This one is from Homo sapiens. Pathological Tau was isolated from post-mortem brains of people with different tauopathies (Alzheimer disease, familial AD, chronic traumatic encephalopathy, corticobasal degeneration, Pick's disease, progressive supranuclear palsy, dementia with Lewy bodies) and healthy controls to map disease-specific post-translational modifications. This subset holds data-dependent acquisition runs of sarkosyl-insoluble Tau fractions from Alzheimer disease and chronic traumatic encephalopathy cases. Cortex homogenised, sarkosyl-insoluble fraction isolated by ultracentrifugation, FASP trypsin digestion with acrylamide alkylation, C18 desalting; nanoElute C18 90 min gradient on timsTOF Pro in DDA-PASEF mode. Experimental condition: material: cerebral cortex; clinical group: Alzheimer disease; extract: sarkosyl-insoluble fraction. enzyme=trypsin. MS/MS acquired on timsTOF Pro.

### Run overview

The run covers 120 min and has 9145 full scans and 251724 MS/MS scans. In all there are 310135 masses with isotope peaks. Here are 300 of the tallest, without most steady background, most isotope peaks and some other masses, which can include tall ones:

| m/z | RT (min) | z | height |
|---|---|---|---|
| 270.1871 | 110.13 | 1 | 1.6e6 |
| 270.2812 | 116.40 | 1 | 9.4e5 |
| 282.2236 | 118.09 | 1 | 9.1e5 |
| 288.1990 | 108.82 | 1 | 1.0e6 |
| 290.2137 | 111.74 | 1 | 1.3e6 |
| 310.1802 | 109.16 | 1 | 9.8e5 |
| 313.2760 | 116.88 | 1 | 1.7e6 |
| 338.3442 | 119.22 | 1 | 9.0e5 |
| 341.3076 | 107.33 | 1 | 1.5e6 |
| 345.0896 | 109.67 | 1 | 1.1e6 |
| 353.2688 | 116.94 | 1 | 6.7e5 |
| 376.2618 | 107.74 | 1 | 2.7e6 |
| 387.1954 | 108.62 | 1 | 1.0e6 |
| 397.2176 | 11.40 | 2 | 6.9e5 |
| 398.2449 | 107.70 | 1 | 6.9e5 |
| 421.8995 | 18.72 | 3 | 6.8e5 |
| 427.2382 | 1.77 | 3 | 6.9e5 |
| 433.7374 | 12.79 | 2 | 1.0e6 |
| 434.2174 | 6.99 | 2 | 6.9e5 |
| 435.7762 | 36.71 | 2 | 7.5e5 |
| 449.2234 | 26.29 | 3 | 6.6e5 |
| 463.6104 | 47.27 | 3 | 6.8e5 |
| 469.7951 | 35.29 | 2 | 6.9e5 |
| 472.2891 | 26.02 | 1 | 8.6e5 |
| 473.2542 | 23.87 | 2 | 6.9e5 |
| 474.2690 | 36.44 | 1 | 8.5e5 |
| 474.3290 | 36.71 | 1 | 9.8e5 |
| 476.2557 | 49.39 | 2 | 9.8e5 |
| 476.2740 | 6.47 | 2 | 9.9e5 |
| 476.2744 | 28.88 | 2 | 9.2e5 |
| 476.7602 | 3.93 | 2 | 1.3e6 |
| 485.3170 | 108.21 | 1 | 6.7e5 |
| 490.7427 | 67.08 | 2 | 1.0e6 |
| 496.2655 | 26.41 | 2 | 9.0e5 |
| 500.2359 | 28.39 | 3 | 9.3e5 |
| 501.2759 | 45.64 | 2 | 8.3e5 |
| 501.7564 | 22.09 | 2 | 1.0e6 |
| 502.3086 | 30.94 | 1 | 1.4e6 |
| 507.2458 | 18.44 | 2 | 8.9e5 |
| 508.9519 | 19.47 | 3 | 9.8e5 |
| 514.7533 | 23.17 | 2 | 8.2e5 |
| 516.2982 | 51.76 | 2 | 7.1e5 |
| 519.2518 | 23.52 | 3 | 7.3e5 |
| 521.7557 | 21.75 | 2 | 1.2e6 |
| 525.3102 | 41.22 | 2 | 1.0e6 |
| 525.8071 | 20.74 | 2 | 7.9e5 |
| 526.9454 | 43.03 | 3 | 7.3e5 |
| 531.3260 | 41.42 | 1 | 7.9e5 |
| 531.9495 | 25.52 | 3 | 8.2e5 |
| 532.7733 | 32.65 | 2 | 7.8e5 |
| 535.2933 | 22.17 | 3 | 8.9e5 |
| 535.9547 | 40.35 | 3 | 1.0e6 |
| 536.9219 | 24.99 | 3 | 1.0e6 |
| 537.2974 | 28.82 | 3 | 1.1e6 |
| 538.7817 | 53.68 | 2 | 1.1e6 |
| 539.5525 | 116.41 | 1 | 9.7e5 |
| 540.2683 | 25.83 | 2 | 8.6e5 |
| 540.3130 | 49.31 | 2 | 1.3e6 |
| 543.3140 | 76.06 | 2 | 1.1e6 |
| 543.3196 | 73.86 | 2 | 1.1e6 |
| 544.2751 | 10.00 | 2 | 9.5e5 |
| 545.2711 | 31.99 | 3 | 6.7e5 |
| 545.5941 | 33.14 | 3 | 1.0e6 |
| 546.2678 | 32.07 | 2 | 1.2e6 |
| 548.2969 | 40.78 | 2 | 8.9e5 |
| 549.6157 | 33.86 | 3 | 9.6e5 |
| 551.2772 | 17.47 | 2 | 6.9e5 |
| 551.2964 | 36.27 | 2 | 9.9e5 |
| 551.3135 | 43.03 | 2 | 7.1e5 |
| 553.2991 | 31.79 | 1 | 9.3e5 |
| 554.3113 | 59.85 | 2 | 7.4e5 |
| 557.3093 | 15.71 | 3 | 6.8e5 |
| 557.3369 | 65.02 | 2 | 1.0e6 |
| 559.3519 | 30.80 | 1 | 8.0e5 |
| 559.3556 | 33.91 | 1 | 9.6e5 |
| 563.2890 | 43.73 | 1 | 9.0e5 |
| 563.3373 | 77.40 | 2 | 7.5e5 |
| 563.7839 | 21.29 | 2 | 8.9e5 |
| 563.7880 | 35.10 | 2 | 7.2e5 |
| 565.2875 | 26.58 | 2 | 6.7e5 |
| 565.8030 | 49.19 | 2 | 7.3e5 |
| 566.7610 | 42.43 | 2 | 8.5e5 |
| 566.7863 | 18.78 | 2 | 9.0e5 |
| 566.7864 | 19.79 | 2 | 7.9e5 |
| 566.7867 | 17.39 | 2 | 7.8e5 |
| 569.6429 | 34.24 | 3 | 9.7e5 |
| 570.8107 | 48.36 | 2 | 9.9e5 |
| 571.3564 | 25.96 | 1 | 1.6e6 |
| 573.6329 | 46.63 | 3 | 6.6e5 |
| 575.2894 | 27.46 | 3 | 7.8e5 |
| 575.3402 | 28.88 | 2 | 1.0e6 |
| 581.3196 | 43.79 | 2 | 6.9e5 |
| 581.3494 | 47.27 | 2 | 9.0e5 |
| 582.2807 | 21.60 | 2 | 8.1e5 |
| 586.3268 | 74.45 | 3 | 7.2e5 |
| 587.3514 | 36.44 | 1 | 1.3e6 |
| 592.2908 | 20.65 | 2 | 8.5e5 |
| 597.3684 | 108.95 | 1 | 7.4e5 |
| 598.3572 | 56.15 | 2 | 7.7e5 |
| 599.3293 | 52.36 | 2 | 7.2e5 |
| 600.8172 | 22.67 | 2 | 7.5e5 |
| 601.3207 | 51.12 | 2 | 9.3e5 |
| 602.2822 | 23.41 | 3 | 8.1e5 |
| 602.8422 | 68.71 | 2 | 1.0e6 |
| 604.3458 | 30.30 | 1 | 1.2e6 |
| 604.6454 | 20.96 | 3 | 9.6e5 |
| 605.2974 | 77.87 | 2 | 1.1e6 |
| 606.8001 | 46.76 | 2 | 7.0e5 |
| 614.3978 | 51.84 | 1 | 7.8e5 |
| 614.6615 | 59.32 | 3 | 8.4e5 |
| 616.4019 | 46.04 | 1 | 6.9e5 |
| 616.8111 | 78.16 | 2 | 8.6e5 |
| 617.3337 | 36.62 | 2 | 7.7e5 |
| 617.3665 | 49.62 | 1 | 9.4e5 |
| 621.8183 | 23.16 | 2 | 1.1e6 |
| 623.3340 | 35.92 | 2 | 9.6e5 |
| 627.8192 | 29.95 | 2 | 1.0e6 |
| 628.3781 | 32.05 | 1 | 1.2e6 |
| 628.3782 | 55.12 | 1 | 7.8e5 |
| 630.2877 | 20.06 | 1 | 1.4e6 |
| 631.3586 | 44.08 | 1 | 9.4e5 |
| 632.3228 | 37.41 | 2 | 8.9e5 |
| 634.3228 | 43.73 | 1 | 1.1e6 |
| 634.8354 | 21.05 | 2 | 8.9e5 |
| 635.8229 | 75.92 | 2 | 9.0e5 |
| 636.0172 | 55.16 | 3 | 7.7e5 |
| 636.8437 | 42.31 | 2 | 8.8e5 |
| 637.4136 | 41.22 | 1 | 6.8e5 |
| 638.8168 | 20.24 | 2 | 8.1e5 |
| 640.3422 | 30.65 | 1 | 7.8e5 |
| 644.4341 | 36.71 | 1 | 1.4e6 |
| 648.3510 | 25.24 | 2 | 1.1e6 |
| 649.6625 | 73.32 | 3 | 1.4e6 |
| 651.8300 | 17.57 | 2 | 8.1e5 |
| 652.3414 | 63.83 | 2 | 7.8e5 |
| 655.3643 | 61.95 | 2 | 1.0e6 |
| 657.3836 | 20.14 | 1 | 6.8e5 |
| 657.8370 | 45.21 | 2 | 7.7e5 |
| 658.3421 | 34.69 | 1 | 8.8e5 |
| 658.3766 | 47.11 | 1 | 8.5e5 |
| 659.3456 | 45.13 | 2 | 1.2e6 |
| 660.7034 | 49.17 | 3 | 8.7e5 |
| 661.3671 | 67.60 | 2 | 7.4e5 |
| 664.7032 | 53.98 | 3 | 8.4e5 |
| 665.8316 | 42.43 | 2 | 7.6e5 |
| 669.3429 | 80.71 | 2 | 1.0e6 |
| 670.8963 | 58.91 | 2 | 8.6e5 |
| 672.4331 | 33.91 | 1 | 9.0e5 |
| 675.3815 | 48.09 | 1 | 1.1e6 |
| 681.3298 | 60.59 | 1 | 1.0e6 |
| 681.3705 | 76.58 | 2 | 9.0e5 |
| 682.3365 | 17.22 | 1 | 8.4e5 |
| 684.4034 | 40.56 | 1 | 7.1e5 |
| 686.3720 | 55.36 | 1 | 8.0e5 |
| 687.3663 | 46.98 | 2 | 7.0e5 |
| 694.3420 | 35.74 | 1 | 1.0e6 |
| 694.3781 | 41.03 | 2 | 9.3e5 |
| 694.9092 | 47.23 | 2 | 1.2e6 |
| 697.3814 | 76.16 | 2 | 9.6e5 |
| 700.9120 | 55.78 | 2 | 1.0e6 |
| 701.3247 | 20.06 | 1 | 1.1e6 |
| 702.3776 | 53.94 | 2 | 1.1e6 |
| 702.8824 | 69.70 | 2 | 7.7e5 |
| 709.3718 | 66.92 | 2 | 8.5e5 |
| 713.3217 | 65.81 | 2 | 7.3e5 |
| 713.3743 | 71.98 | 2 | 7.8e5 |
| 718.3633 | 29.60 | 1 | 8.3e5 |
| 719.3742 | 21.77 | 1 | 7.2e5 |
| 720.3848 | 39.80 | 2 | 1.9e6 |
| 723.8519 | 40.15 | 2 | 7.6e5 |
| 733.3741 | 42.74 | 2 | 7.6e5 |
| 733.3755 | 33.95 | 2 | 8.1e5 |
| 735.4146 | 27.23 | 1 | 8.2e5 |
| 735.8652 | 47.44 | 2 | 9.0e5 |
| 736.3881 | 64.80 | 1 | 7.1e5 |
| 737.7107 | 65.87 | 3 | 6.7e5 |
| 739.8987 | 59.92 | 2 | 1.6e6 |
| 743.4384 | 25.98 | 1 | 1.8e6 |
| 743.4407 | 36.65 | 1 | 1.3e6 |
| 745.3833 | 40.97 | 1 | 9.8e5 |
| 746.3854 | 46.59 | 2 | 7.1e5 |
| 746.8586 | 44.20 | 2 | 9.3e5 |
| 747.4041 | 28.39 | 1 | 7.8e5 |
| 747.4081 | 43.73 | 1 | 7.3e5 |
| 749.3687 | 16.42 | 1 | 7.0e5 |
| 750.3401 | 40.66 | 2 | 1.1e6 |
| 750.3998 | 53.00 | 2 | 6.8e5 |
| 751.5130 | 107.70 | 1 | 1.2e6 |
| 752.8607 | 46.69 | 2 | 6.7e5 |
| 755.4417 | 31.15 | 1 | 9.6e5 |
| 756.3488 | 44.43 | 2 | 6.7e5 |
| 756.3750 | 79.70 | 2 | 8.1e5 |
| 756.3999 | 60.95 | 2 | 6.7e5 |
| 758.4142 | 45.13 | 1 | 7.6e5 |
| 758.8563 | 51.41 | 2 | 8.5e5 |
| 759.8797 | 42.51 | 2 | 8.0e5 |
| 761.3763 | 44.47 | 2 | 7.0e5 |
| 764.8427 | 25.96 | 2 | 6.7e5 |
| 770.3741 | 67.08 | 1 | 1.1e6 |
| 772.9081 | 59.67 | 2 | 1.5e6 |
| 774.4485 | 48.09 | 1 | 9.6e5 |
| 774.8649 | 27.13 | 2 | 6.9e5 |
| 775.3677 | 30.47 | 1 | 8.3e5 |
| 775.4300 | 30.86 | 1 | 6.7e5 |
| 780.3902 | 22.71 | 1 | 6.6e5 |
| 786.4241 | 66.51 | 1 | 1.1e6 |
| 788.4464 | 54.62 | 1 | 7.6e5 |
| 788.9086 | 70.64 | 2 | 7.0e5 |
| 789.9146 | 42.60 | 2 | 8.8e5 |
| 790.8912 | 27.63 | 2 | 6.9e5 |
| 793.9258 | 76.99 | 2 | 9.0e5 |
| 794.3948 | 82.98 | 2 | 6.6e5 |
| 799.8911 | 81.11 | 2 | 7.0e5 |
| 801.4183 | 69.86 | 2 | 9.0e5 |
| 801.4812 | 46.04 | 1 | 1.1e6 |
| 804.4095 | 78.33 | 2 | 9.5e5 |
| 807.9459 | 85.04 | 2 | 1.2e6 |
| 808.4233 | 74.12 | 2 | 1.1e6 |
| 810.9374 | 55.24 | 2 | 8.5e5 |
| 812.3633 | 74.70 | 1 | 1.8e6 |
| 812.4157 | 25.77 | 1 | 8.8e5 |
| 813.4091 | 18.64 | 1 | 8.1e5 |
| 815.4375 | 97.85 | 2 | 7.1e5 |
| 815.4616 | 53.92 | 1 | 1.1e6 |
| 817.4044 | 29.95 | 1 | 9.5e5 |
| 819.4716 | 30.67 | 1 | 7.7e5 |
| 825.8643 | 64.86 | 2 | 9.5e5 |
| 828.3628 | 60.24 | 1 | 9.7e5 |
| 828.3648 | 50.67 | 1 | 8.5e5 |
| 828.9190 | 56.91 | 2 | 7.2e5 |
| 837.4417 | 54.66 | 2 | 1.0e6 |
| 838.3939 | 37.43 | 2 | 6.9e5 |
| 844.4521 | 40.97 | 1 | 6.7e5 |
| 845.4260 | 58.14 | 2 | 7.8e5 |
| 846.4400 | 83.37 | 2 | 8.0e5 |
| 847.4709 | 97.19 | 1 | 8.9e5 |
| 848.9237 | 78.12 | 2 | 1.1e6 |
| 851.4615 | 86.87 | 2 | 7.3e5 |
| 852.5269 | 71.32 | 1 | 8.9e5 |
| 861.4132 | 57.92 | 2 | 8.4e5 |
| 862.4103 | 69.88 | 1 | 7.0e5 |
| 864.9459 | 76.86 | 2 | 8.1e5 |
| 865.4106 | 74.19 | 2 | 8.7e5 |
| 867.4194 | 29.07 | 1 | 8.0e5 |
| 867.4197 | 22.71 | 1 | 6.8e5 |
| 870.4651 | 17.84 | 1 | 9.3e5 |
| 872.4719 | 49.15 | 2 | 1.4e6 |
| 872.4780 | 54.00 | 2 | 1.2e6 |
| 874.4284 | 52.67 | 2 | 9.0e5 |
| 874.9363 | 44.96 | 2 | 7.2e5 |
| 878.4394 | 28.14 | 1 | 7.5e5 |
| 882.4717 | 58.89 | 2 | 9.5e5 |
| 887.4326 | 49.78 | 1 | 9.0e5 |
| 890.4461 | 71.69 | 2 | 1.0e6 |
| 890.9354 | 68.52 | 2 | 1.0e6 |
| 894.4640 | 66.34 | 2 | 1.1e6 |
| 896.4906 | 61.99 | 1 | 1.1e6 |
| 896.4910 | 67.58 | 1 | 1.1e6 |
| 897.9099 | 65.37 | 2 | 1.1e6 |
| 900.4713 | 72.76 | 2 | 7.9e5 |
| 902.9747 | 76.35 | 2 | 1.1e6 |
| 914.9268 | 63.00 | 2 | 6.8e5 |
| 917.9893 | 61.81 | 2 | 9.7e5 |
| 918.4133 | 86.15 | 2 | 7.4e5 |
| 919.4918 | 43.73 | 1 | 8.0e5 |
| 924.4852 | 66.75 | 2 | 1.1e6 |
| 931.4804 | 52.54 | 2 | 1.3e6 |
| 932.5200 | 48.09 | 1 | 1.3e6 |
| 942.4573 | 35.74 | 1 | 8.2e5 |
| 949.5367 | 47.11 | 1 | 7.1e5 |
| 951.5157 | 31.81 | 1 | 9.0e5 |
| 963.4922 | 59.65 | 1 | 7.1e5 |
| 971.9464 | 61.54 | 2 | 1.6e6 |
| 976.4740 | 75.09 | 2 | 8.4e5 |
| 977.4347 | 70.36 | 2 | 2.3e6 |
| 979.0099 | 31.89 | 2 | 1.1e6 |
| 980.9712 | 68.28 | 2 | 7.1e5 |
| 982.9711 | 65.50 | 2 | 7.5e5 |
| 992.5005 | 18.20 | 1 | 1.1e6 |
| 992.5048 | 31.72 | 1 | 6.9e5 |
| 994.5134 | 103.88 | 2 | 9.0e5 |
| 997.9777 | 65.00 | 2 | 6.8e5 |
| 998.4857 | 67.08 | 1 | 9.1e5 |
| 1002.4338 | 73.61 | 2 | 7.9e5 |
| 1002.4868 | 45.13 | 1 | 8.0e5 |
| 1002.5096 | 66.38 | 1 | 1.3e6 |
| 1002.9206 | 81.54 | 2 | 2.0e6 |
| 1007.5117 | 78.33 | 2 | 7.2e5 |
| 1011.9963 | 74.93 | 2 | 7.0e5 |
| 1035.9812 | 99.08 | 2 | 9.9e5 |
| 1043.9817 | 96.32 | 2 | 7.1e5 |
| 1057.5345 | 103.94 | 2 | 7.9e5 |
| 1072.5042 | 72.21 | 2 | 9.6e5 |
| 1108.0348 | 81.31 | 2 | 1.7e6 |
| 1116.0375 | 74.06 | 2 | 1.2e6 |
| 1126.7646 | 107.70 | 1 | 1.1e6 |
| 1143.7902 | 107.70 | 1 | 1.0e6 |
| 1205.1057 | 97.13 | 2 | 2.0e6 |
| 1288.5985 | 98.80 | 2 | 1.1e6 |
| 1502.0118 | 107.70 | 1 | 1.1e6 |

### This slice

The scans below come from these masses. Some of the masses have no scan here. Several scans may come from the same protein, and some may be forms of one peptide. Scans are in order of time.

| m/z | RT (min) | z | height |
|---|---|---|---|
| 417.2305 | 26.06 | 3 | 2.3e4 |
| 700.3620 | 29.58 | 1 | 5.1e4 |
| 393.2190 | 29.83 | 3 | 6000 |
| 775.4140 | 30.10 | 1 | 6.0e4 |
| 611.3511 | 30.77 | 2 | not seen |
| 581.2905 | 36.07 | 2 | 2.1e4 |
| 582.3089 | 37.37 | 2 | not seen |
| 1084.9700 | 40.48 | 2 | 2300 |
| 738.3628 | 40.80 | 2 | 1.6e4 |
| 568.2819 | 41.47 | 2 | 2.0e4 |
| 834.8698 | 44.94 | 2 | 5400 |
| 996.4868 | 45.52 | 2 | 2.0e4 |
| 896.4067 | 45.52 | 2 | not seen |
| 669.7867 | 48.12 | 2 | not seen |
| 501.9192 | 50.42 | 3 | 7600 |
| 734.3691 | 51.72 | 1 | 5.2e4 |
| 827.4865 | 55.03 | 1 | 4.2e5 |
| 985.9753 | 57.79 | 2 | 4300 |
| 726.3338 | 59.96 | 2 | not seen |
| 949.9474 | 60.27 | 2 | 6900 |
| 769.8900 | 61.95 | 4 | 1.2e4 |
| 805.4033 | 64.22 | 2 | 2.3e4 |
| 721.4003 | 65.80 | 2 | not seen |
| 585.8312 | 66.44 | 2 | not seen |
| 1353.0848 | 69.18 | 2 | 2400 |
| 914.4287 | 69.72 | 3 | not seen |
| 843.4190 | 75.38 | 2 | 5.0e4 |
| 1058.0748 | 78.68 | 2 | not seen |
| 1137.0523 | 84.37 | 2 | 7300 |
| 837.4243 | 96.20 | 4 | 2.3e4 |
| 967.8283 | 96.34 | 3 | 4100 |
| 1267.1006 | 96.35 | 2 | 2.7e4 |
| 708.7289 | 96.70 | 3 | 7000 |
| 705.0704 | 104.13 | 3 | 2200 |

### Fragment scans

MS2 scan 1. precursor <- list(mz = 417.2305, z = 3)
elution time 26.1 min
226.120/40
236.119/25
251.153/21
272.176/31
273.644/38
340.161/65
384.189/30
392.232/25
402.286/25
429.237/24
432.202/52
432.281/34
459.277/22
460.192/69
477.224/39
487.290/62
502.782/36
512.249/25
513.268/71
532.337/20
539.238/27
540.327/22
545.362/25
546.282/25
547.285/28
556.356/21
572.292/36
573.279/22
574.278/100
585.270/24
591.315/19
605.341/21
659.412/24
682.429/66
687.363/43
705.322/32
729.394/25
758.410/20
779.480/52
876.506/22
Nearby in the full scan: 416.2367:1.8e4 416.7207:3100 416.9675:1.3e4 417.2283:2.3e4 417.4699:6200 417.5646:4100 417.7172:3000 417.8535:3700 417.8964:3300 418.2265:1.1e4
Top candidate: MPQNPHIIATK [70%]
From: Histone-binding protein RBBP7 (RBBP7, Q16576), if the peptide is right
Fragment matches:
* 432.281 = y4
* 502.782 = y9-NH3++
* 545.362 = y5
* 682.429 = y6
* 705.322 = b6
* 779.480 = y7
* 876.506 = y8-NH3

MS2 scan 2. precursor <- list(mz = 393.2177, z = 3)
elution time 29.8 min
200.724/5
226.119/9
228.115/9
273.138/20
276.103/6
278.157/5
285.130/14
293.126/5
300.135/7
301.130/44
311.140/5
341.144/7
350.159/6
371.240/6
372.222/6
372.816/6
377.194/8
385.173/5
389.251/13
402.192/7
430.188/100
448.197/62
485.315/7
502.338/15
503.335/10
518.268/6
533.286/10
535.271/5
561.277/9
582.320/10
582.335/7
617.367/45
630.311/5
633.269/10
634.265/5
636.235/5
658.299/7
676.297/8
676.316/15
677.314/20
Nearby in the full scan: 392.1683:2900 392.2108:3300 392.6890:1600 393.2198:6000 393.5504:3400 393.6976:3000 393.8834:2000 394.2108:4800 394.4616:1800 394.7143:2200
Top candidate: HYFIDLNKK [99%]
From: Phytanoyl-CoA hydroxylase-interacting protein (PHYHIP, Q92561) (or a close relative)
Fragment matches:
* 273.138 = a2
* 301.130 = b2
* 311.140 = internal YF
* 371.240 = y3-H2O
* 372.222 = y3-NH3
* 389.251 = y3
* 430.188 = b3-H2O
* 448.197 = b3
* 485.315 = y4-NH3
* 502.338 = y4
* 533.286 = a4
* 561.277 = b4
* 617.367 = y5
* 658.299 = b5-H2O
* 676.316 = b5

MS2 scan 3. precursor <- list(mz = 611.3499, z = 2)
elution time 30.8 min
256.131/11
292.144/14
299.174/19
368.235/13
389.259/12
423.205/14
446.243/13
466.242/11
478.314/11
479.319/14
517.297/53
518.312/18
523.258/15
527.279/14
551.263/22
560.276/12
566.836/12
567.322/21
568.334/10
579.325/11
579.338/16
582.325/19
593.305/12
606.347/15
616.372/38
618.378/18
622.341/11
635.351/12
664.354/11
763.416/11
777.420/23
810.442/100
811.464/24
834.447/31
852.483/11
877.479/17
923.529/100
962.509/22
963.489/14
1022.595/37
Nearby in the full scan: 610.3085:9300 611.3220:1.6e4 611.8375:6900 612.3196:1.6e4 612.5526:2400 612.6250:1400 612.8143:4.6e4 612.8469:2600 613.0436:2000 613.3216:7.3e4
Top candidate: AQVLGHVEQLK [99%]
From: Pleckstrin homology-like domain family B member 1 (PHLDB1, Q86UU1)
Fragment matches:
* 299.174 = b3
* 517.297 = y4
* 566.836 = y10-H2O++
* 567.322 = y10-NH3++
* 606.347 = b6
* 616.372 = y5
* 810.442 = y7
* 834.447 = b8
* 923.529 = y8
* 962.509 = b9
* 1022.595 = y9

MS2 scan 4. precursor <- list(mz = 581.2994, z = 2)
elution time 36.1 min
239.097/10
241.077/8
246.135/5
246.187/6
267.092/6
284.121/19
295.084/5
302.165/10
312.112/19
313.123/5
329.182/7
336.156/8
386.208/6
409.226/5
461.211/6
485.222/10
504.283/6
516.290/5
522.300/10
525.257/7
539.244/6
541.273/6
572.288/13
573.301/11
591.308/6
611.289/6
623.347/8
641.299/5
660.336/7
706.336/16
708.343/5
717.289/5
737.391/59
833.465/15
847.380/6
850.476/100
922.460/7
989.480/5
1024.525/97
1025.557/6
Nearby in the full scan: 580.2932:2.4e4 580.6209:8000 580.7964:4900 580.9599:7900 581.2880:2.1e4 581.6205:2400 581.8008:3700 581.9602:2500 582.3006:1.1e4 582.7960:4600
Top candidate: HC(pam)LNTLFSR [99%]
From: Probable ATP-dependent RNA helicase DDX6 (DDX6, P26196)
Fragment matches:
* 284.121 = a2
* 312.112 = b2
* 329.182 = internal LNT
* 409.226 = y3
* 504.283 = y4-H2O
* 522.300 = y4
* 539.244 = b4
* 572.288 = p-H2O++
* 623.347 = y5
* 737.391 = y6
* 833.465 = y7-NH3
* 850.476 = y7
* 1024.525 = y8

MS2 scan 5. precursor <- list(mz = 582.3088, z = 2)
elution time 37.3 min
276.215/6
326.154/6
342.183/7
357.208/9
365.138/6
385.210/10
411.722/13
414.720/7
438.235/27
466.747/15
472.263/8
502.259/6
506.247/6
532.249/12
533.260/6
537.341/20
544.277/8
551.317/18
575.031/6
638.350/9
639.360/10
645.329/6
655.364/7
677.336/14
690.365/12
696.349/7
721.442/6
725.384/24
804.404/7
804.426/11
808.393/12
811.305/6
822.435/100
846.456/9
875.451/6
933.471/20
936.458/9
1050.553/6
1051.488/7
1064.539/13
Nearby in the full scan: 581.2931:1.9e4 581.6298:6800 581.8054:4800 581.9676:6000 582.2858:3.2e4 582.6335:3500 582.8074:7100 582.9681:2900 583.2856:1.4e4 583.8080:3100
Top candidate: VNQPSSLFGSK [99%]
From: E3 ubiquitin-protein ligase HUWE1 (HUWE1, Q7Z6Z7)
Fragment matches:
* 385.210 = internal PSSL
* 411.722 = y8++
* 438.235 = y4
* 466.747 = y9-H2O++
* 551.317 = y5
* 638.350 = y6
* 725.384 = y7
* 804.426 = y8-H2O
* 822.435 = y8
* 933.471 = y9-NH3
* 1064.539 = y10

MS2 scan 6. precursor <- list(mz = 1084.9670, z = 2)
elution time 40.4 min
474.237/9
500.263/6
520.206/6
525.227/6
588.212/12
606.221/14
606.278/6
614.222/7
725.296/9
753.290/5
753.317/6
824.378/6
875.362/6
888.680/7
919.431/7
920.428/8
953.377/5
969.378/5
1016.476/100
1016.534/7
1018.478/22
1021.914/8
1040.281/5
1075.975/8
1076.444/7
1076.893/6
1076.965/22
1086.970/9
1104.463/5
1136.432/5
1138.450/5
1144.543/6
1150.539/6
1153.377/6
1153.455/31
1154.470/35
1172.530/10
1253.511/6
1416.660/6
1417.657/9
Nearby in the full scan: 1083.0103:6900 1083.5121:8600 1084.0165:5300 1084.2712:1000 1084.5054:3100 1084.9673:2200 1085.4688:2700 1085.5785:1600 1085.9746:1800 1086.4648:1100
Top candidate: SC(pam)NTEFNTGQPPQDSPYGR [90%]
From: Phytanoyl-CoA hydroxylase-interacting protein (PHYHIP, Q92561)
Fragment matches:
* 588.212 = b5-H2O
* 606.221 = b5
* 725.296 = a6
* 753.290 = b6
* 919.431 = y8
* 1016.476 = y9
* 1075.975 = p-H2O++
* 1136.432 = b10-NH3
* 1144.543 = y10
* 1153.455 = b10
* 1416.660 = y13
* 1417.657 = y13 isotope

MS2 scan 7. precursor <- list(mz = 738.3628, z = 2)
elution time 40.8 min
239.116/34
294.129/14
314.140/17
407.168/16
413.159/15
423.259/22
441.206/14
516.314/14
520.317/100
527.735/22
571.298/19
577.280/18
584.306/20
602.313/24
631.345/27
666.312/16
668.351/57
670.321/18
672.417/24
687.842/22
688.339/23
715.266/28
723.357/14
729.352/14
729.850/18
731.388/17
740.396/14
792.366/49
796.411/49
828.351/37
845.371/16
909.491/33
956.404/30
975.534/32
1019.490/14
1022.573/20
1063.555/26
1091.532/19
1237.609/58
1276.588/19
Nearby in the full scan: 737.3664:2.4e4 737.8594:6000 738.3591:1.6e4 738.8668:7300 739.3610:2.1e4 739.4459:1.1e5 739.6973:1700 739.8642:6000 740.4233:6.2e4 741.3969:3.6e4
Top candidate: THC(pam)GNMLQPYLK [99%]
From: Phytanoyl-CoA hydroxylase-interacting protein (PHYHIP, Q92561)
Fragment matches:
* 239.116 = b2
* 413.159 = b3
* 423.259 = y3
* 520.317 = y4
* 631.345 = y5-NH3
* 687.842 = y11++
* 688.339 = y11++ isotope
* 715.266 = b6
* 729.352 = p-H2O++
* 729.850 = p-NH3++
* 828.351 = b7
* 956.404 = b8
* 1063.555 = y9
* 1237.609 = y10

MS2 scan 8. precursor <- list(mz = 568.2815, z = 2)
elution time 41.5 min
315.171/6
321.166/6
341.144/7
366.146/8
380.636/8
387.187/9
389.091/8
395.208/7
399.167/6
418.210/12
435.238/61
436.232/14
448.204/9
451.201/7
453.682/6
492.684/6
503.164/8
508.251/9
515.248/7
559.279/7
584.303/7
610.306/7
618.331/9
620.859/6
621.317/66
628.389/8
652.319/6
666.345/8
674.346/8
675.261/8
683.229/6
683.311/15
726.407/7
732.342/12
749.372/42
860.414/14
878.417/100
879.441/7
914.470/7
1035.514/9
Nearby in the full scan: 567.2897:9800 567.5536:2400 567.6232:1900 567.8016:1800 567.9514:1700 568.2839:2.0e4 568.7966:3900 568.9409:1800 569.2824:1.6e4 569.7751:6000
Top candidate: TGVEQWPYR [99%]
From: T-complex protein 1 subunit gamma (CCT3, P49368)
Fragment matches:
* 387.187 = b4
* 418.210 = y3-NH3
* 435.238 = y3
* 515.248 = b5
* 559.279 = p-H2O++
* 621.317 = y4
* 683.311 = b6-H2O
* 732.342 = y5-NH3
* 749.372 = y5
* 860.414 = y6-H2O
* 878.417 = y6

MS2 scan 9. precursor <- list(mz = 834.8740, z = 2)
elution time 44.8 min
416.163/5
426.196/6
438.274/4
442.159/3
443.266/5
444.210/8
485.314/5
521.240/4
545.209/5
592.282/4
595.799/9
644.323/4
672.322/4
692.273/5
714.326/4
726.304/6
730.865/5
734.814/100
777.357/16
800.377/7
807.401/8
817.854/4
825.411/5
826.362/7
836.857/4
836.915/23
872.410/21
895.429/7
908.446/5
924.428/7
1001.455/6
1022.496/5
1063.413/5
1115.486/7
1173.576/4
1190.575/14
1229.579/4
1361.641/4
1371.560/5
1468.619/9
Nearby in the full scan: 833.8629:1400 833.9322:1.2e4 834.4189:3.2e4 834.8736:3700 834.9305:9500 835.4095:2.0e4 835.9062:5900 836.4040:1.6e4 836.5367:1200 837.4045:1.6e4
Top candidate: SLPSGC(pam)EFGQADMQK [90%]
From: E3 ubiquitin-protein ligase HUWE1 (HUWE1, Q7Z6Z7)
Fragment matches:
* 416.163 = internal PSGC(pam)
* 521.240 = y4
* 592.282 = y5
* 692.273 = internal PSGC(pam)EF
* 726.304 = y13-NH3++
* 734.814 = y13++
* 777.357 = y7
* 826.362 = p-NH3++
* 924.428 = y8
* 1371.560 = y12
* 1468.619 = y13

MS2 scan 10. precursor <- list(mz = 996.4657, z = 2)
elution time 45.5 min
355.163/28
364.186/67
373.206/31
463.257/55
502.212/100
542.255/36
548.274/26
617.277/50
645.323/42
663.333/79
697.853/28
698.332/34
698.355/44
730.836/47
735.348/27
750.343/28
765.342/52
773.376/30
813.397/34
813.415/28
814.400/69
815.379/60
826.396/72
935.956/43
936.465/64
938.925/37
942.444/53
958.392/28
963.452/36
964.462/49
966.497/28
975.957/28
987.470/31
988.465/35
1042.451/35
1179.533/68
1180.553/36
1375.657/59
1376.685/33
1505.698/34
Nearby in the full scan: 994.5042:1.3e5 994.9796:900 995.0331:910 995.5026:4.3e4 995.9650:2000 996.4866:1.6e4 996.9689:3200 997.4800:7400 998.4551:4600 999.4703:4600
Top candidate: SLYVAEYHSEPVEDEKP [99%]
From: Probable ATP-dependent RNA helicase DDX6 (DDX6, P26196)
Fragment matches:
* 364.186 = b3
* 373.206 = y3
* 463.257 = b4
* 502.212 = internal EDEK
* 617.277 = y5
* 645.323 = b6-H2O
* 663.333 = b6
* 698.332 = y6-H2O
* 765.342 = y13++
* 813.397 = y7
* 826.396 = b7
* 938.925 = b16++
* 942.444 = y8
* 963.452 = b8
* 987.470 = p-H2O++
* 1179.533 = b10
* 1375.657 = b12

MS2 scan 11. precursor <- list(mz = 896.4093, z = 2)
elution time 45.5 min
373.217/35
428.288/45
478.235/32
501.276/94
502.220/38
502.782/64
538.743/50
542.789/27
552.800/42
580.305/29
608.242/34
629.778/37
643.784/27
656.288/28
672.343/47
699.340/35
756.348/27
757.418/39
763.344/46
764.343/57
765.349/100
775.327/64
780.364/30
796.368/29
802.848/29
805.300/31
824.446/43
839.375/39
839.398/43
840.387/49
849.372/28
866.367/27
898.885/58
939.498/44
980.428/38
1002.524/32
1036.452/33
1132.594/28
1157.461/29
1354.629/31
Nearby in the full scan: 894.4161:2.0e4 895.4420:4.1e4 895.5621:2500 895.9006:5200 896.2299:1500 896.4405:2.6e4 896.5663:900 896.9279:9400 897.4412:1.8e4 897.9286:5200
Top candidate: YVAEYHSEPVEDEKP [40%]
From: Probable ATP-dependent RNA helicase DDX6 (DDX6, P26196), if the peptide is right
Fragment matches:
* 538.743 = b9++
* 643.784 = b11-H2O++
* 656.288 = y11-H2O++
* 756.348 = y13-H2O++
* 763.344 = b6
* 765.349 = y13++
* 796.368 = y7-NH3

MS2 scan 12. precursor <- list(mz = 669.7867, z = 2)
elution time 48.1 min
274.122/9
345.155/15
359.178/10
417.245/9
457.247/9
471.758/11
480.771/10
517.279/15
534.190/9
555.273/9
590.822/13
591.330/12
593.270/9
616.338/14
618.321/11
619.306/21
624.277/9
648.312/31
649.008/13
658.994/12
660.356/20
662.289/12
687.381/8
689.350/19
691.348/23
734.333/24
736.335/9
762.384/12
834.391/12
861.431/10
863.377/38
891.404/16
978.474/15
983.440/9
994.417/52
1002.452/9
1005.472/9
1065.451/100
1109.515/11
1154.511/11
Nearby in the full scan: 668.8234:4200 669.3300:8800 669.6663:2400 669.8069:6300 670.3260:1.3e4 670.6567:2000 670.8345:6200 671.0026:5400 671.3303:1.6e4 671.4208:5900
Top candidate: SWAMEDSDLER [99%]
From: Phytanoyl-CoA hydroxylase-interacting protein (PHYHIP, Q92561)
Fragment matches:
* 274.122 = b2
* 345.155 = b3
* 417.245 = y3
* 619.306 = y5
* 734.333 = y6
* 863.377 = y7
* 994.417 = y8
* 1065.451 = y9

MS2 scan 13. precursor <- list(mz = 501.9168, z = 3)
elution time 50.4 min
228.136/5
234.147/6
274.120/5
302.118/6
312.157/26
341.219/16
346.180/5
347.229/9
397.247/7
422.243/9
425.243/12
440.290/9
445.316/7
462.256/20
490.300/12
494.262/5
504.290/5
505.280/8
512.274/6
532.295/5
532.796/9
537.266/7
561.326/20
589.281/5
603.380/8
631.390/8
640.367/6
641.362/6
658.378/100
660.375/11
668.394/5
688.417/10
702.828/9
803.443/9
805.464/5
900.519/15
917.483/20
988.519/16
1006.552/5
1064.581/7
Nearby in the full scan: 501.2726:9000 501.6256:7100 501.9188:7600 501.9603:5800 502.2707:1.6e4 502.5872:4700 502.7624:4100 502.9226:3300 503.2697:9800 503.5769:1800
Top candidate: VDDWANDGWGLKK [99%]
From: Calnexin (CANX, P27824)
Fragment matches:
* 445.316 = y4
* 631.390 = y5
* 688.417 = y6
* 702.828 = y12++
* 803.443 = y7
* 917.483 = y8
* 988.519 = y9

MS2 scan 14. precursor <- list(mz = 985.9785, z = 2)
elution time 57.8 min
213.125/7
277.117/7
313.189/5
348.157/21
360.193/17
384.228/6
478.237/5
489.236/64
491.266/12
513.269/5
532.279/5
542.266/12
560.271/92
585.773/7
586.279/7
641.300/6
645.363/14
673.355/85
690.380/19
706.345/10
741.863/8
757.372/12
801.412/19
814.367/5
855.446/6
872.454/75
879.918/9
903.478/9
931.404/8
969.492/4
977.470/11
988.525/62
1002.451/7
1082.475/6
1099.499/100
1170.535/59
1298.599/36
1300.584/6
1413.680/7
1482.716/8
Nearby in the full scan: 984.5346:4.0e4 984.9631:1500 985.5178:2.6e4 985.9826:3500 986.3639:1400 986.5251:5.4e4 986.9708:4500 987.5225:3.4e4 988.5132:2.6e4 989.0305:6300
Top candidate: unknown

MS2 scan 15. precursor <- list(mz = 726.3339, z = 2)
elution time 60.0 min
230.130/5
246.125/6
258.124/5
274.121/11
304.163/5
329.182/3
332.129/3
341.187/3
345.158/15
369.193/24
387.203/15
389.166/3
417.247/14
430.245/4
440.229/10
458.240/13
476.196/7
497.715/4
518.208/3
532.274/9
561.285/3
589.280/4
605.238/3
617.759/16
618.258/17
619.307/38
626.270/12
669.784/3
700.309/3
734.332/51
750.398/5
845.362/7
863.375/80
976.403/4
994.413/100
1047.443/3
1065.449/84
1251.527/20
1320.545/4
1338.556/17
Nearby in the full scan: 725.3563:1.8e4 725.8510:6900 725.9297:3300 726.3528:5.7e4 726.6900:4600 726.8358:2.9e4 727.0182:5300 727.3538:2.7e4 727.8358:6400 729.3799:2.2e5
Compared with scan 12, this peptide measures about 113.09 Da heavier. Recurring here: scan 12's y3, y5, y6, y7, y8 and y9. Shifted by that mass: scan 12's b3 to 458.240 (b4 here).
Top candidate: ISWAMEDSDLER [99%]
From: Phytanoyl-CoA hydroxylase-interacting protein (PHYHIP, Q92561)
Fragment matches:
* 230.130 = internal WA-CO
* 246.125 = internal SW-CO
* 258.124 = internal WA
* 274.121 = internal SW
* 304.163 = y2
* 332.129 = internal AME
* 345.158 = internal SWA
* 369.193 = b3-H2O
* 387.203 = b3
* 389.166 = internal WAM
* 417.247 = y3
* 430.245 = a4
* 440.229 = b4-H2O
* 458.240 = b4
* 476.196 = internal SWAM
* 497.715 = y8++
* 518.208 = internal WAME
* 532.274 = y4
* 561.285 = a5
* 589.280 = b5
* 617.759 = y10-NH3++
* 618.258 = y10-NH3++ isotope
* 619.307 = y5
* 626.270 = y10++
* 669.784 = y11++
* 700.309 = b6-H2O
* 734.332 = y6
* 845.362 = y7-H2O
* 863.375 = y7
* 976.403 = y8-H2O
* 994.413 = y8
* 1047.443 = y9-H2O
* 1065.449 = y9
* 1251.527 = y10
* 1320.545 = y11-H2O
* 1338.556 = y11

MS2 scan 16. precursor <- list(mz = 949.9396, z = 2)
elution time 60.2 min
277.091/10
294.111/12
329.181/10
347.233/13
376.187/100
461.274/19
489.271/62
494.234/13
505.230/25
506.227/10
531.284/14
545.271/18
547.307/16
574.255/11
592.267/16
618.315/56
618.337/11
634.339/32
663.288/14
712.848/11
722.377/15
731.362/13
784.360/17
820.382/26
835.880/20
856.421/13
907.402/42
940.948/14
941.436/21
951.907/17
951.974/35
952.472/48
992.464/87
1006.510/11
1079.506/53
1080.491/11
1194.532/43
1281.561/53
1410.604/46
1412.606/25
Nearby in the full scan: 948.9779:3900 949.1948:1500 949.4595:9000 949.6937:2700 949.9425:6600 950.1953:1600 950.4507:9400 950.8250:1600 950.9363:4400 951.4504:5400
Top candidate: LDFIESDSPC(pam)SSEALSK [99%]
From: Eukaryotic translation initiation factor 4 gamma 3 (EIF4G3, O43432)
Fragment matches:
* 347.233 = y3
* 376.187 = b3
* 461.274 = a4
* 489.271 = b4
* 505.230 = internal DFIE
* 547.307 = y5
* 618.315 = b5
* 634.339 = y6
* 820.382 = b7
* 835.880 = y15++
* 907.402 = b8
* 940.948 = p-H2O++
* 941.436 = p-NH3++
* 992.464 = y9
* 1079.506 = y10
* 1194.532 = y11
* 1281.561 = y12
* 1410.604 = y13

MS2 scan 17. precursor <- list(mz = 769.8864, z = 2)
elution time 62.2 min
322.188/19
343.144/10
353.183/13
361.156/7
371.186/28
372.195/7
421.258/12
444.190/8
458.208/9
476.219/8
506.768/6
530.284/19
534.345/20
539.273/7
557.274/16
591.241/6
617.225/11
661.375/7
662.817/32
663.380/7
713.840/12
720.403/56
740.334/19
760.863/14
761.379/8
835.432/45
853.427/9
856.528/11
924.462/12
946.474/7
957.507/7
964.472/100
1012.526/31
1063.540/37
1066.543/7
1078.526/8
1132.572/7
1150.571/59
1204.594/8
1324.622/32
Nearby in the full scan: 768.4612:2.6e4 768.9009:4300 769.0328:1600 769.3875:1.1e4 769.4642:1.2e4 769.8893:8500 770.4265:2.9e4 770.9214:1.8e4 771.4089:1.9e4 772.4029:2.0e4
Top candidate: LTC(pam)SVEDGELVFR [99%]
From: Phytanoyl-CoA hydroxylase-interacting protein (PHYHIP, Q92561)
Fragment matches:
* 322.188 = y2
* 343.144 = internal C(pam)SV-H2O
* 361.156 = internal C(pam)SV
* 421.258 = y3
* 458.208 = b4-H2O
* 476.219 = b4
* 534.345 = y4
* 557.274 = b5-H2O
* 662.817 = y11++
* 663.380 = y5
* 720.403 = y6
* 760.863 = p-H2O++
* 761.379 = p-NH3++
* 835.432 = y7
* 946.474 = y8-H2O
* 964.472 = y8
* 1063.540 = y9
* 1132.572 = y10-H2O
* 1150.571 = y10
* 1324.622 = y11

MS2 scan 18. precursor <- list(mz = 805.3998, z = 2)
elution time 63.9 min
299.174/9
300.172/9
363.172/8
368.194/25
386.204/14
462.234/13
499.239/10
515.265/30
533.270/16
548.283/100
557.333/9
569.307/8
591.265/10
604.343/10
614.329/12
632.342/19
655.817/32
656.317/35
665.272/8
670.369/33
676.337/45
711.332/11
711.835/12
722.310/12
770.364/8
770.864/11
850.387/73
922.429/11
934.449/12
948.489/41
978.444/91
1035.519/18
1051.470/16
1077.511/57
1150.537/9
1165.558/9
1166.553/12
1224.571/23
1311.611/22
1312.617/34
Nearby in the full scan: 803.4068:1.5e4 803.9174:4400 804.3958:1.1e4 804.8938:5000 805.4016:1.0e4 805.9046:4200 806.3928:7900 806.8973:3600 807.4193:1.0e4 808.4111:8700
Top candidate: GLQSFVQC(pam)QPFER [99%]
From: E3 ubiquitin-protein ligase HUWE1 (HUWE1, Q7Z6Z7)
Fragment matches:
* 299.174 = b3
* 368.194 = b4-H2O
* 386.204 = b4
* 462.234 = internal QSFV
* 515.265 = b5-H2O
* 533.270 = b5
* 548.283 = y4
* 604.343 = a6
* 614.329 = b6-H2O
* 632.342 = b6
* 656.317 = y10++
* 676.337 = y5
* 711.332 = y11-H2O++
* 711.835 = y11-NH3++
* 850.387 = y6
* 934.449 = b8
* 978.444 = y7
* 1077.511 = y8
* 1224.571 = y9
* 1311.611 = y10
* 1312.617 = y10 isotope

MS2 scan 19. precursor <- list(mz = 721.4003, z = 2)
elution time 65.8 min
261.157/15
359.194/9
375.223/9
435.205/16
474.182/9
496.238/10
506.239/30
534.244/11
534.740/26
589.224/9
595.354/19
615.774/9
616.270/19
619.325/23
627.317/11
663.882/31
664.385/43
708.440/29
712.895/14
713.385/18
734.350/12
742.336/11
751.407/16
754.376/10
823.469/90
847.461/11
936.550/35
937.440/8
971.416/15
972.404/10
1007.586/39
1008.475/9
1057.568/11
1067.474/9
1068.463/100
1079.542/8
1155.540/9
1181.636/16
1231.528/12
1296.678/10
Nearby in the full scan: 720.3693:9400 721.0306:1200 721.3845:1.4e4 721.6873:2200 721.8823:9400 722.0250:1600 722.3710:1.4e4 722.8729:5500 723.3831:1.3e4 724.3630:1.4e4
Top candidate: DRLPLLDIAC(pam)NK [99%]
From: Phytanoyl-CoA hydroxylase-interacting protein (PHYHIP, Q92561)
Fragment matches:
* 261.157 = y2
* 435.205 = y3
* 506.239 = y4
* 595.354 = b5
* 619.325 = y5
* 663.882 = y11++
* 664.385 = y11++ isotope
* 708.440 = b6
* 734.350 = y6
* 823.469 = b7
* 936.550 = b8
* 1007.586 = b9
* 1057.568 = y9
* 1181.636 = b10

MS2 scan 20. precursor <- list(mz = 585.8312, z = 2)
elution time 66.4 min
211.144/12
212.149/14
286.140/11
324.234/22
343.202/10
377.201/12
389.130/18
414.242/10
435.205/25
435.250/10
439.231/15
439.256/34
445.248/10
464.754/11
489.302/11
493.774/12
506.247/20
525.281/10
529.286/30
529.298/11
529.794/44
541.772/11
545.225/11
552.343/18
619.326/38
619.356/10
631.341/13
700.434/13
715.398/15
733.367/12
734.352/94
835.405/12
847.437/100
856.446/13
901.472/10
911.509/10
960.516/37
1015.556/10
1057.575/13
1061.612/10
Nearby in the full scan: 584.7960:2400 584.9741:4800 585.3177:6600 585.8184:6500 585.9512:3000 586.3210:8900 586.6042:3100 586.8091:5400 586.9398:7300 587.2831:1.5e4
Compared with scan 19, the neutral mass is about 271.14 Da lighter. The peaks in common include scan 19's y3, y4, y5, y6 and y9. Moved by the same mass: scan 19's b7 to 552.343 (b5 here).
Top candidate: LPLLDIAC(pam)NK [99%]
From: Phytanoyl-CoA hydroxylase-interacting protein (PHYHIP, Q92561)
Fragment matches:
* 211.144 = b2
* 324.234 = b3
* 435.205 = y3
* 439.256 = internal PLLD
* 506.247 = y4
* 529.286 = y9++
* 552.343 = b5
* 619.326 = y5
* 734.352 = y6
* 847.437 = y7
* 960.516 = y8
* 1057.575 = y9

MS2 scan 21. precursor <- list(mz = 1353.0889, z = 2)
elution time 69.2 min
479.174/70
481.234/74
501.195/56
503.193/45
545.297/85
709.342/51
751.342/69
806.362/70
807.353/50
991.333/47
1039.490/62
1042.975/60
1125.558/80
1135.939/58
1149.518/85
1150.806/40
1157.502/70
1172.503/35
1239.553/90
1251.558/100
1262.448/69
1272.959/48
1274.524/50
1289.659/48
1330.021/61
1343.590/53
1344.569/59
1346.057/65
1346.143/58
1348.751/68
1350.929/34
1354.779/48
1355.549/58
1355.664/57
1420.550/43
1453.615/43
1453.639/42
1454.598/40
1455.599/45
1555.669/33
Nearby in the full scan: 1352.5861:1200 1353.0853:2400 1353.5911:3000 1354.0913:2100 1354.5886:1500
Top candidate: EVYEGEVTELTPC(pam)ETEN(deam)PMGGYGK as its M+1 isotope [60%]
From: RuvB-like 1 (RUVBL1, Q9Y265), if the peptide is right
Fragment matches:
* 481.234 = y5
* 709.342 = y7
* 806.362 = b7
* 1149.518 = b10
* 1343.590 = p-H2O++
* 1454.598 = y13
* 1455.599 = y13 isotope
* 1555.669 = y14

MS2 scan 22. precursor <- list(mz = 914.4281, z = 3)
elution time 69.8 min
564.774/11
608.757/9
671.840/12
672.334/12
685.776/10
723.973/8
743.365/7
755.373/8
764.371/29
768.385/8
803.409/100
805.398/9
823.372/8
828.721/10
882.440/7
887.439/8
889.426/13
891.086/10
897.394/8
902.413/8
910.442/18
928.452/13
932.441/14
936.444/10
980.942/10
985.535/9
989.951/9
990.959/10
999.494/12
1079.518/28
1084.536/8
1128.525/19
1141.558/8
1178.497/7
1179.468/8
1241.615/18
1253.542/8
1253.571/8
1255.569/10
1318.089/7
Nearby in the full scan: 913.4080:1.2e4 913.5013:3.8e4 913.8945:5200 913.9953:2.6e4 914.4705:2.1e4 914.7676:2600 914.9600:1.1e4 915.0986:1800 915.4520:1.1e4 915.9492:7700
Top candidate: RSHGTSPGAC(pam)PPPRSQTPSPPTDSPR [60%]
From: Phosphoinositide 3-kinase regulatory subunit 5 (PIK3R5, Q8WYR1), if the peptide is right
Fragment matches:
* 672.334 = y6
* 936.444 = y9-NH3

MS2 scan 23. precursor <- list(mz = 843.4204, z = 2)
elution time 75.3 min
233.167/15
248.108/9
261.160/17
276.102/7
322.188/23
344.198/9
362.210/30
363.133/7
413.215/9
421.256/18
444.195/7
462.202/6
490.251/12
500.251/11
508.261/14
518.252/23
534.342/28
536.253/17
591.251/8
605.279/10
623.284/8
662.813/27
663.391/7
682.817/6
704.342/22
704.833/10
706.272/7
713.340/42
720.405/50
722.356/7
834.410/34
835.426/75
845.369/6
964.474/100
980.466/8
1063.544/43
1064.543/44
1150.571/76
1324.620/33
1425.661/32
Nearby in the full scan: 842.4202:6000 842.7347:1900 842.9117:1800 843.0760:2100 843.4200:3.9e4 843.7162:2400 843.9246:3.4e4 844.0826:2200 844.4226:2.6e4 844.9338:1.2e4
Relative to scan 17, the neutral mass is about 147.07 Da heavier. The peaks in common include scan 17's y5, y6, y7, y8, y9, y10, y11 and y11++. Moved by the same mass: that scan's b4 to 623.284 (b5 here).
Top candidate: FLTC(pam)SVEDGELVFR [99%]
From: Phytanoyl-CoA hydroxylase-interacting protein (PHYHIP, Q92561)
Fragment matches:
* 233.167 = a2
* 248.108 = internal TC(pam)-CO
* 261.160 = b2
* 276.102 = internal TC(pam)
* 322.188 = y2
* 344.198 = b3-H2O
* 362.210 = b3
* 363.133 = internal TC(pam)S
* 421.256 = y3
* 462.202 = internal TC(pam)SV
* 508.261 = a4
* 534.342 = y4
* 536.253 = b4
* 605.279 = b5-H2O
* 623.284 = b5
* 662.813 = y11++
* 663.391 = y5
* 704.342 = b6-H2O
* 704.833 = y12-NH3++
* 713.340 = y12++
* 720.405 = y6
* 722.356 = b6
* 834.410 = p-H2O++
* 835.426 = y7
* 964.474 = y8
* 1063.544 = y9
* 1064.543 = y9 isotope
* 1150.571 = y10
* 1324.620 = y11
* 1425.661 = y12

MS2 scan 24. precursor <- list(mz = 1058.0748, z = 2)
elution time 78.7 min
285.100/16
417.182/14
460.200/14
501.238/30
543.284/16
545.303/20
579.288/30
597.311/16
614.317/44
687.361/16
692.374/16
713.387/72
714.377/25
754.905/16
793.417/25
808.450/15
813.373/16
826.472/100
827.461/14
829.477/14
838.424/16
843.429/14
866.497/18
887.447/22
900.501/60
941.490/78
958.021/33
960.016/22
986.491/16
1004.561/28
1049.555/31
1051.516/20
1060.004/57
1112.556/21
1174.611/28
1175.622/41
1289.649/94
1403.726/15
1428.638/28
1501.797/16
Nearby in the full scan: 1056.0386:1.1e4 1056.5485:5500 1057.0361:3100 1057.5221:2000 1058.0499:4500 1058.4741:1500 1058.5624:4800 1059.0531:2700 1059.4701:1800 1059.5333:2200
Top candidate: not identified

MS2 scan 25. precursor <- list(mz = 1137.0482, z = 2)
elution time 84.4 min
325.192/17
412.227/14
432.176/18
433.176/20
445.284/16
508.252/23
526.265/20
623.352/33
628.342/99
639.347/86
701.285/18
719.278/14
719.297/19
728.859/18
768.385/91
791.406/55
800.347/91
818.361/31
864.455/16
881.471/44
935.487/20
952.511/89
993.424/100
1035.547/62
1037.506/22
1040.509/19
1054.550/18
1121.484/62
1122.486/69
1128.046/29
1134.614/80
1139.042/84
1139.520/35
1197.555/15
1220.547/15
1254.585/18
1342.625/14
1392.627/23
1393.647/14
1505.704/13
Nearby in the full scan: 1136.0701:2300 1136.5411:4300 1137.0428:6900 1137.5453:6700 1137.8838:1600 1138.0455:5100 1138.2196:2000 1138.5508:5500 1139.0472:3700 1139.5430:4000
Top candidate: unidentified

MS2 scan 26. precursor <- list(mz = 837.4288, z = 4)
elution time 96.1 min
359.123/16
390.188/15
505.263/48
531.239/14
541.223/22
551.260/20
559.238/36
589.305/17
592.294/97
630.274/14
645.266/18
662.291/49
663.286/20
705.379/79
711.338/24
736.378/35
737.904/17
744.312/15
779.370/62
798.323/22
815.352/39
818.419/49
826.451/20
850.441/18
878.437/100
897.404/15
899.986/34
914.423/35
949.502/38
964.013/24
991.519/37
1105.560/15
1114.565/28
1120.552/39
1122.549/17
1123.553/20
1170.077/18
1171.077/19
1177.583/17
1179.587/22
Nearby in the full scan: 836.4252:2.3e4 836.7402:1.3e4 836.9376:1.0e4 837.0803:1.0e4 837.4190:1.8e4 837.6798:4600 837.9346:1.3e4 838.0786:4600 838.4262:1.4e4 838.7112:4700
Top candidate: unidentified
Some peaks fit a peptide that may have been co-isolated: AEGSDVANAVLDGADC(pam)IMLSGETAK [z=3] - y5 505.263, b6 559.238, y6 592.294, b7 630.274, y7 705.379, b8 744.312, b9 815.352, b10 914.423, y9 949.502, y10 1123.553

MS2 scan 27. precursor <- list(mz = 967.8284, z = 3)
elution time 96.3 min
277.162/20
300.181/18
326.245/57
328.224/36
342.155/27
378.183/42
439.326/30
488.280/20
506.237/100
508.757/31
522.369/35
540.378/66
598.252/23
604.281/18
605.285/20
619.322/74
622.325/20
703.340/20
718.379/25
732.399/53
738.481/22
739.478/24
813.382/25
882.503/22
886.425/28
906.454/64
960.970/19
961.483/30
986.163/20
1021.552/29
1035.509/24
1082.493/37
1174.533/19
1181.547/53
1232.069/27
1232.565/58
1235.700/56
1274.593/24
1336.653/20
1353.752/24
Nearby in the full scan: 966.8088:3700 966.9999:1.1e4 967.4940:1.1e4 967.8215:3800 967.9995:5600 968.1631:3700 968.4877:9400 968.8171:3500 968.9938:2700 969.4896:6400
Top candidate: VILITPTPLC(pam)ETAWEEQC(pam)IIQGC(pam)K [90%]
From: Isoamyl acetate-hydrolyzing esterase 1 homolog (IAH1, Q2TAA2)
Fragment matches:
* 326.245 = b3
* 328.224 = internal LIT
* 378.183 = y3
* 439.326 = b4
* 506.237 = y4
* 522.369 = b5-H2O
* 540.378 = b5
* 619.322 = y5
* 732.399 = y6
* 738.481 = b7
* 906.454 = y7
* 1082.493 = y17++
* 1181.547 = y19++
* 1232.069 = y20++
* 1232.565 = y20++ isotope
* 1274.593 = y10-H2O
* 1336.653 = y22-NH3++

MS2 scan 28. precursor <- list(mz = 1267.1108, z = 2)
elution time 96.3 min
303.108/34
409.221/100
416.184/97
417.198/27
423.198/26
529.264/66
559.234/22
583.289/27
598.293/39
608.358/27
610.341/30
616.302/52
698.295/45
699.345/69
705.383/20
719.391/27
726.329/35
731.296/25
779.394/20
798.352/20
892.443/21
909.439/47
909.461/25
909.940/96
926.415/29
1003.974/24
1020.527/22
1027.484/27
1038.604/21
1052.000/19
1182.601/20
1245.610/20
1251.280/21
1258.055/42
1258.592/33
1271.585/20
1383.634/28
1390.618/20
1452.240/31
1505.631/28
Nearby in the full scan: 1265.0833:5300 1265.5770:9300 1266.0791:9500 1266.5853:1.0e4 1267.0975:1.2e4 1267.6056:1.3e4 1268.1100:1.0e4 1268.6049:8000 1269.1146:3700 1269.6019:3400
Top candidate: (ac)-MELLSTPHSIEINNITC(pam)DSFR [90%]
From: Phytanoyl-CoA hydroxylase-interacting protein (PHYHIP, Q92561)
Fragment matches:
* 409.221 = y3
* 416.184 = b3
* 423.198 = internal STPH
* 529.264 = b4
* 598.293 = b5-H2O
* 616.302 = b5
* 698.295 = y5
* 699.345 = b6-H2O
* 909.461 = b16-H2O++
* 909.940 = b16-NH3++
* 1258.592 = p-NH3++

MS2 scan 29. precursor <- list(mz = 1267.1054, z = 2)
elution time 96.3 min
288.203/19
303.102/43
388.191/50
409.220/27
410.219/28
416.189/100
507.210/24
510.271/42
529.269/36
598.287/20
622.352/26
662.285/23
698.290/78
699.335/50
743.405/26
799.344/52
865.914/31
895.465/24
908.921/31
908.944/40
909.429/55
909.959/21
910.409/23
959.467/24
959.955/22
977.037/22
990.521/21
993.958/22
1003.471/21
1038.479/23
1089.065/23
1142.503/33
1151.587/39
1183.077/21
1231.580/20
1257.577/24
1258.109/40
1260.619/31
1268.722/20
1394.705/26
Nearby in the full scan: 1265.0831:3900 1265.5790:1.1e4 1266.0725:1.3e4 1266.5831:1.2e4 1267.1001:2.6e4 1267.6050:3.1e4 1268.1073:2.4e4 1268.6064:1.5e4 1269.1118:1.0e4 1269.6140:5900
The same precursor as scan 28 and at about the same time. Shared peaks include scan 28's b3, b4, y3 and y5.
Top candidate: (ac)-MELLSTPHSIEINNITC(pam)DSFR [99%]
From: Phytanoyl-CoA hydroxylase-interacting protein (PHYHIP, Q92561)
Fragment matches:
* 303.102 = b2
* 388.191 = a3
* 409.220 = y3
* 416.189 = b3
* 507.210 = y4-NH3
* 529.269 = b4
* 598.287 = b5-H2O
* 698.290 = y5
* 699.335 = b6-H2O
* 799.344 = y6
* 908.944 = y15++
* 909.959 = b16-NH3++
* 959.467 = y16++
* 993.958 = y17-H2O++
* 1038.479 = b9
* 1151.587 = b10
* 1258.109 = p-H2O++

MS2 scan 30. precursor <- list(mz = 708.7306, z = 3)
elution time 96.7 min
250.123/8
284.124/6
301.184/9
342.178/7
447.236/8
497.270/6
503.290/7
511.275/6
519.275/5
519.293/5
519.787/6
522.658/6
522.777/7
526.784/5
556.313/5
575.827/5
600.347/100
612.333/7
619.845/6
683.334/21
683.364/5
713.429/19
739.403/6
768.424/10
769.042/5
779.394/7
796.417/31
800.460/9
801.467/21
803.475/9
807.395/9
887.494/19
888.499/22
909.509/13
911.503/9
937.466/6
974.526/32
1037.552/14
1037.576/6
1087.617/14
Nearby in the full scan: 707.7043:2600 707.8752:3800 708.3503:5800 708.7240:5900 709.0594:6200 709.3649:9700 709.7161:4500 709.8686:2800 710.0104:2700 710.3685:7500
Top candidate: LGPSAAADILQLSSSLPLQSR [99%]
From: E3 ubiquitin-protein ligase HUWE1 (HUWE1, Q7Z6Z7)
Fragment matches:
* 497.270 = b6
* 503.290 = y4
* 600.347 = y5
* 683.334 = b8
* 713.429 = y6
* 768.424 = a9
* 796.417 = b9
* 800.460 = y7
* 887.494 = y8
* 888.499 = y8 isotope
* 909.509 = b10
* 974.526 = y9
* 1037.552 = b11
* 1087.617 = y10

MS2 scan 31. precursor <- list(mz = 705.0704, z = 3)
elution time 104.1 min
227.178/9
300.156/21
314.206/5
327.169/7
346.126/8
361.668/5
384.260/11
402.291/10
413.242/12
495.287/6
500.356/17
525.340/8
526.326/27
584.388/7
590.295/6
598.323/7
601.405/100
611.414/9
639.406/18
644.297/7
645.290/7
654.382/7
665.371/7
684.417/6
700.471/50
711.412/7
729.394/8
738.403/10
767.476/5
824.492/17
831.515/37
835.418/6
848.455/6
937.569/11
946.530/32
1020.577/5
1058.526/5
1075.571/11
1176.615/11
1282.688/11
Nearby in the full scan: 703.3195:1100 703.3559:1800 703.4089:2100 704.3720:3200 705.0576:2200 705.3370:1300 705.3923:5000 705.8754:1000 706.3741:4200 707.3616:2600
Top candidate: IGEILIQGLTEDMVTVLIR [99%]
From: E3 ubiquitin-protein ligase HUWE1 (HUWE1, Q7Z6Z7)
Fragment matches:
* 227.178 = internal IL
* 300.156 = b3
* 314.206 = internal TVL
* 346.126 = internal TED
* 384.260 = y3-NH3
* 413.242 = b4
* 500.356 = y4
* 526.326 = b5
* 584.388 = y5-NH3
* 601.405 = y5
* 611.414 = a6
* 639.406 = b6
* 700.471 = y6
* 729.394 = y13-NH3++
* 767.476 = b7
* 824.492 = b8
* 831.515 = y7
* 937.569 = b9
* 946.530 = y8
* 1075.571 = y9
* 1176.615 = y10
* 1282.688 = b12

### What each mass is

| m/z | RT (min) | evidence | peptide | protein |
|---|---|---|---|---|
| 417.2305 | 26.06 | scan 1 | MPQNPHIIATK (uncertain) | RBBP7, if the peptide is right |
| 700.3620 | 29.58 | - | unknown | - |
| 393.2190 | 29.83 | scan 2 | HYFIDLNKK | PHYHIP (or a close relative) |
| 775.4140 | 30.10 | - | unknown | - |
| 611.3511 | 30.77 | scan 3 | AQVLGHVEQLK | PHLDB1 |
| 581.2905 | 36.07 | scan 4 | HC(pam)LNTLFSR | DDX6 |
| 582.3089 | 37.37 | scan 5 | VNQPSSLFGSK | HUWE1 |
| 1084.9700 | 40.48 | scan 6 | SC(pam)NTEFNTGQPPQDSPYGR | PHYHIP |
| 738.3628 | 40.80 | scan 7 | THC(pam)GNMLQPYLK | PHYHIP |
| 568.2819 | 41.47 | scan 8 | TGVEQWPYR | CCT3 |
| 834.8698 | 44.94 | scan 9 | SLPSGC(pam)EFGQADMQK | HUWE1 |
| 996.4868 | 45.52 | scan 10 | SLYVAEYHSEPVEDEKP | DDX6 |
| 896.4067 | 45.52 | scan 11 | YVAEYHSEPVEDEKP (only a guess) | DDX6, if the peptide is right |
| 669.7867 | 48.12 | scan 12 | SWAMEDSDLER | PHYHIP |
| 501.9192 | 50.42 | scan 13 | VDDWANDGWGLKK | CANX |
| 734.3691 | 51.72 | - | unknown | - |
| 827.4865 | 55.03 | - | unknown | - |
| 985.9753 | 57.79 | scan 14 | unknown | - |
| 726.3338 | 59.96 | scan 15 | ISWAMEDSDLER | PHYHIP |
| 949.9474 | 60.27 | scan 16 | LDFIESDSPC(pam)SSEALSK | EIF4G3 |
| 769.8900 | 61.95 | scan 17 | LTC(pam)SVEDGELVFR | PHYHIP |
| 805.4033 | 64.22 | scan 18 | GLQSFVQC(pam)QPFER | HUWE1 |
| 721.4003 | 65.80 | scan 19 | DRLPLLDIAC(pam)NK | PHYHIP |
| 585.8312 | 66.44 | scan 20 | LPLLDIAC(pam)NK | PHYHIP |
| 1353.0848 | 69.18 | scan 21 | EVYEGEVTELTPC(pam)ETEN(deam)PMGGYGK as its M+1 isotope (uncertain) | RUVBL1, if the peptide is right |
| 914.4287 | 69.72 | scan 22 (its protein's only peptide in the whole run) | RSHGTSPGAC(pam)PPPRSQTPSPPTDSPR (uncertain) | PIK3R5, if the peptide is right (rests on one peptide) |
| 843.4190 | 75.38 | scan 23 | FLTC(pam)SVEDGELVFR | PHYHIP |
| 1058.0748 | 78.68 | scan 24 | unknown | - |
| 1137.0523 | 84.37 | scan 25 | unknown | - |
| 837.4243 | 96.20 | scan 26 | unknown | - |
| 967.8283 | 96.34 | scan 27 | VILITPTPLC(pam)ETAWEEQC(pam)IIQGC(pam)K | IAH1 |
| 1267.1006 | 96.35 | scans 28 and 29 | (ac)-MELLSTPHSIEINNITC(pam)DSFR | PHYHIP |
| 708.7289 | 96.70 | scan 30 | LGPSAAADILQLSSSLPLQSR | HUWE1 |
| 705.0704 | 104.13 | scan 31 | IGEILIQGLTEDMVTVLIR | HUWE1 |

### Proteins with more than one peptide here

- Scans 2, 6, 7, 12, 15, 17, 19, 20, 23, 28 and 29: 10 peptides of Phytanoyl-CoA hydroxylase-interacting protein (PHYHIP, Q92561). These scans cover residues 1-33, 36-44, 154-165, 185-203 and 252-277 of its 330 residues. 1 of the peptides could also come from a close relative.
- Scans 4 and 10: 2 peptides of Probable ATP-dependent RNA helicase DDX6 (DDX6, P26196). These scans cover residues 323-331 and 467-483 of its 483 residues. Scan 11 may belong here too.
- Scans 5, 9, 18, 30 and 31: 5 peptides of E3 ubiquitin-protein ligase HUWE1 (HUWE1, Q7Z6Z7). These scans cover residues 617-629, 959-973, 1742-1760, 2257-2267 and 2581-2601 of its 4374 residues.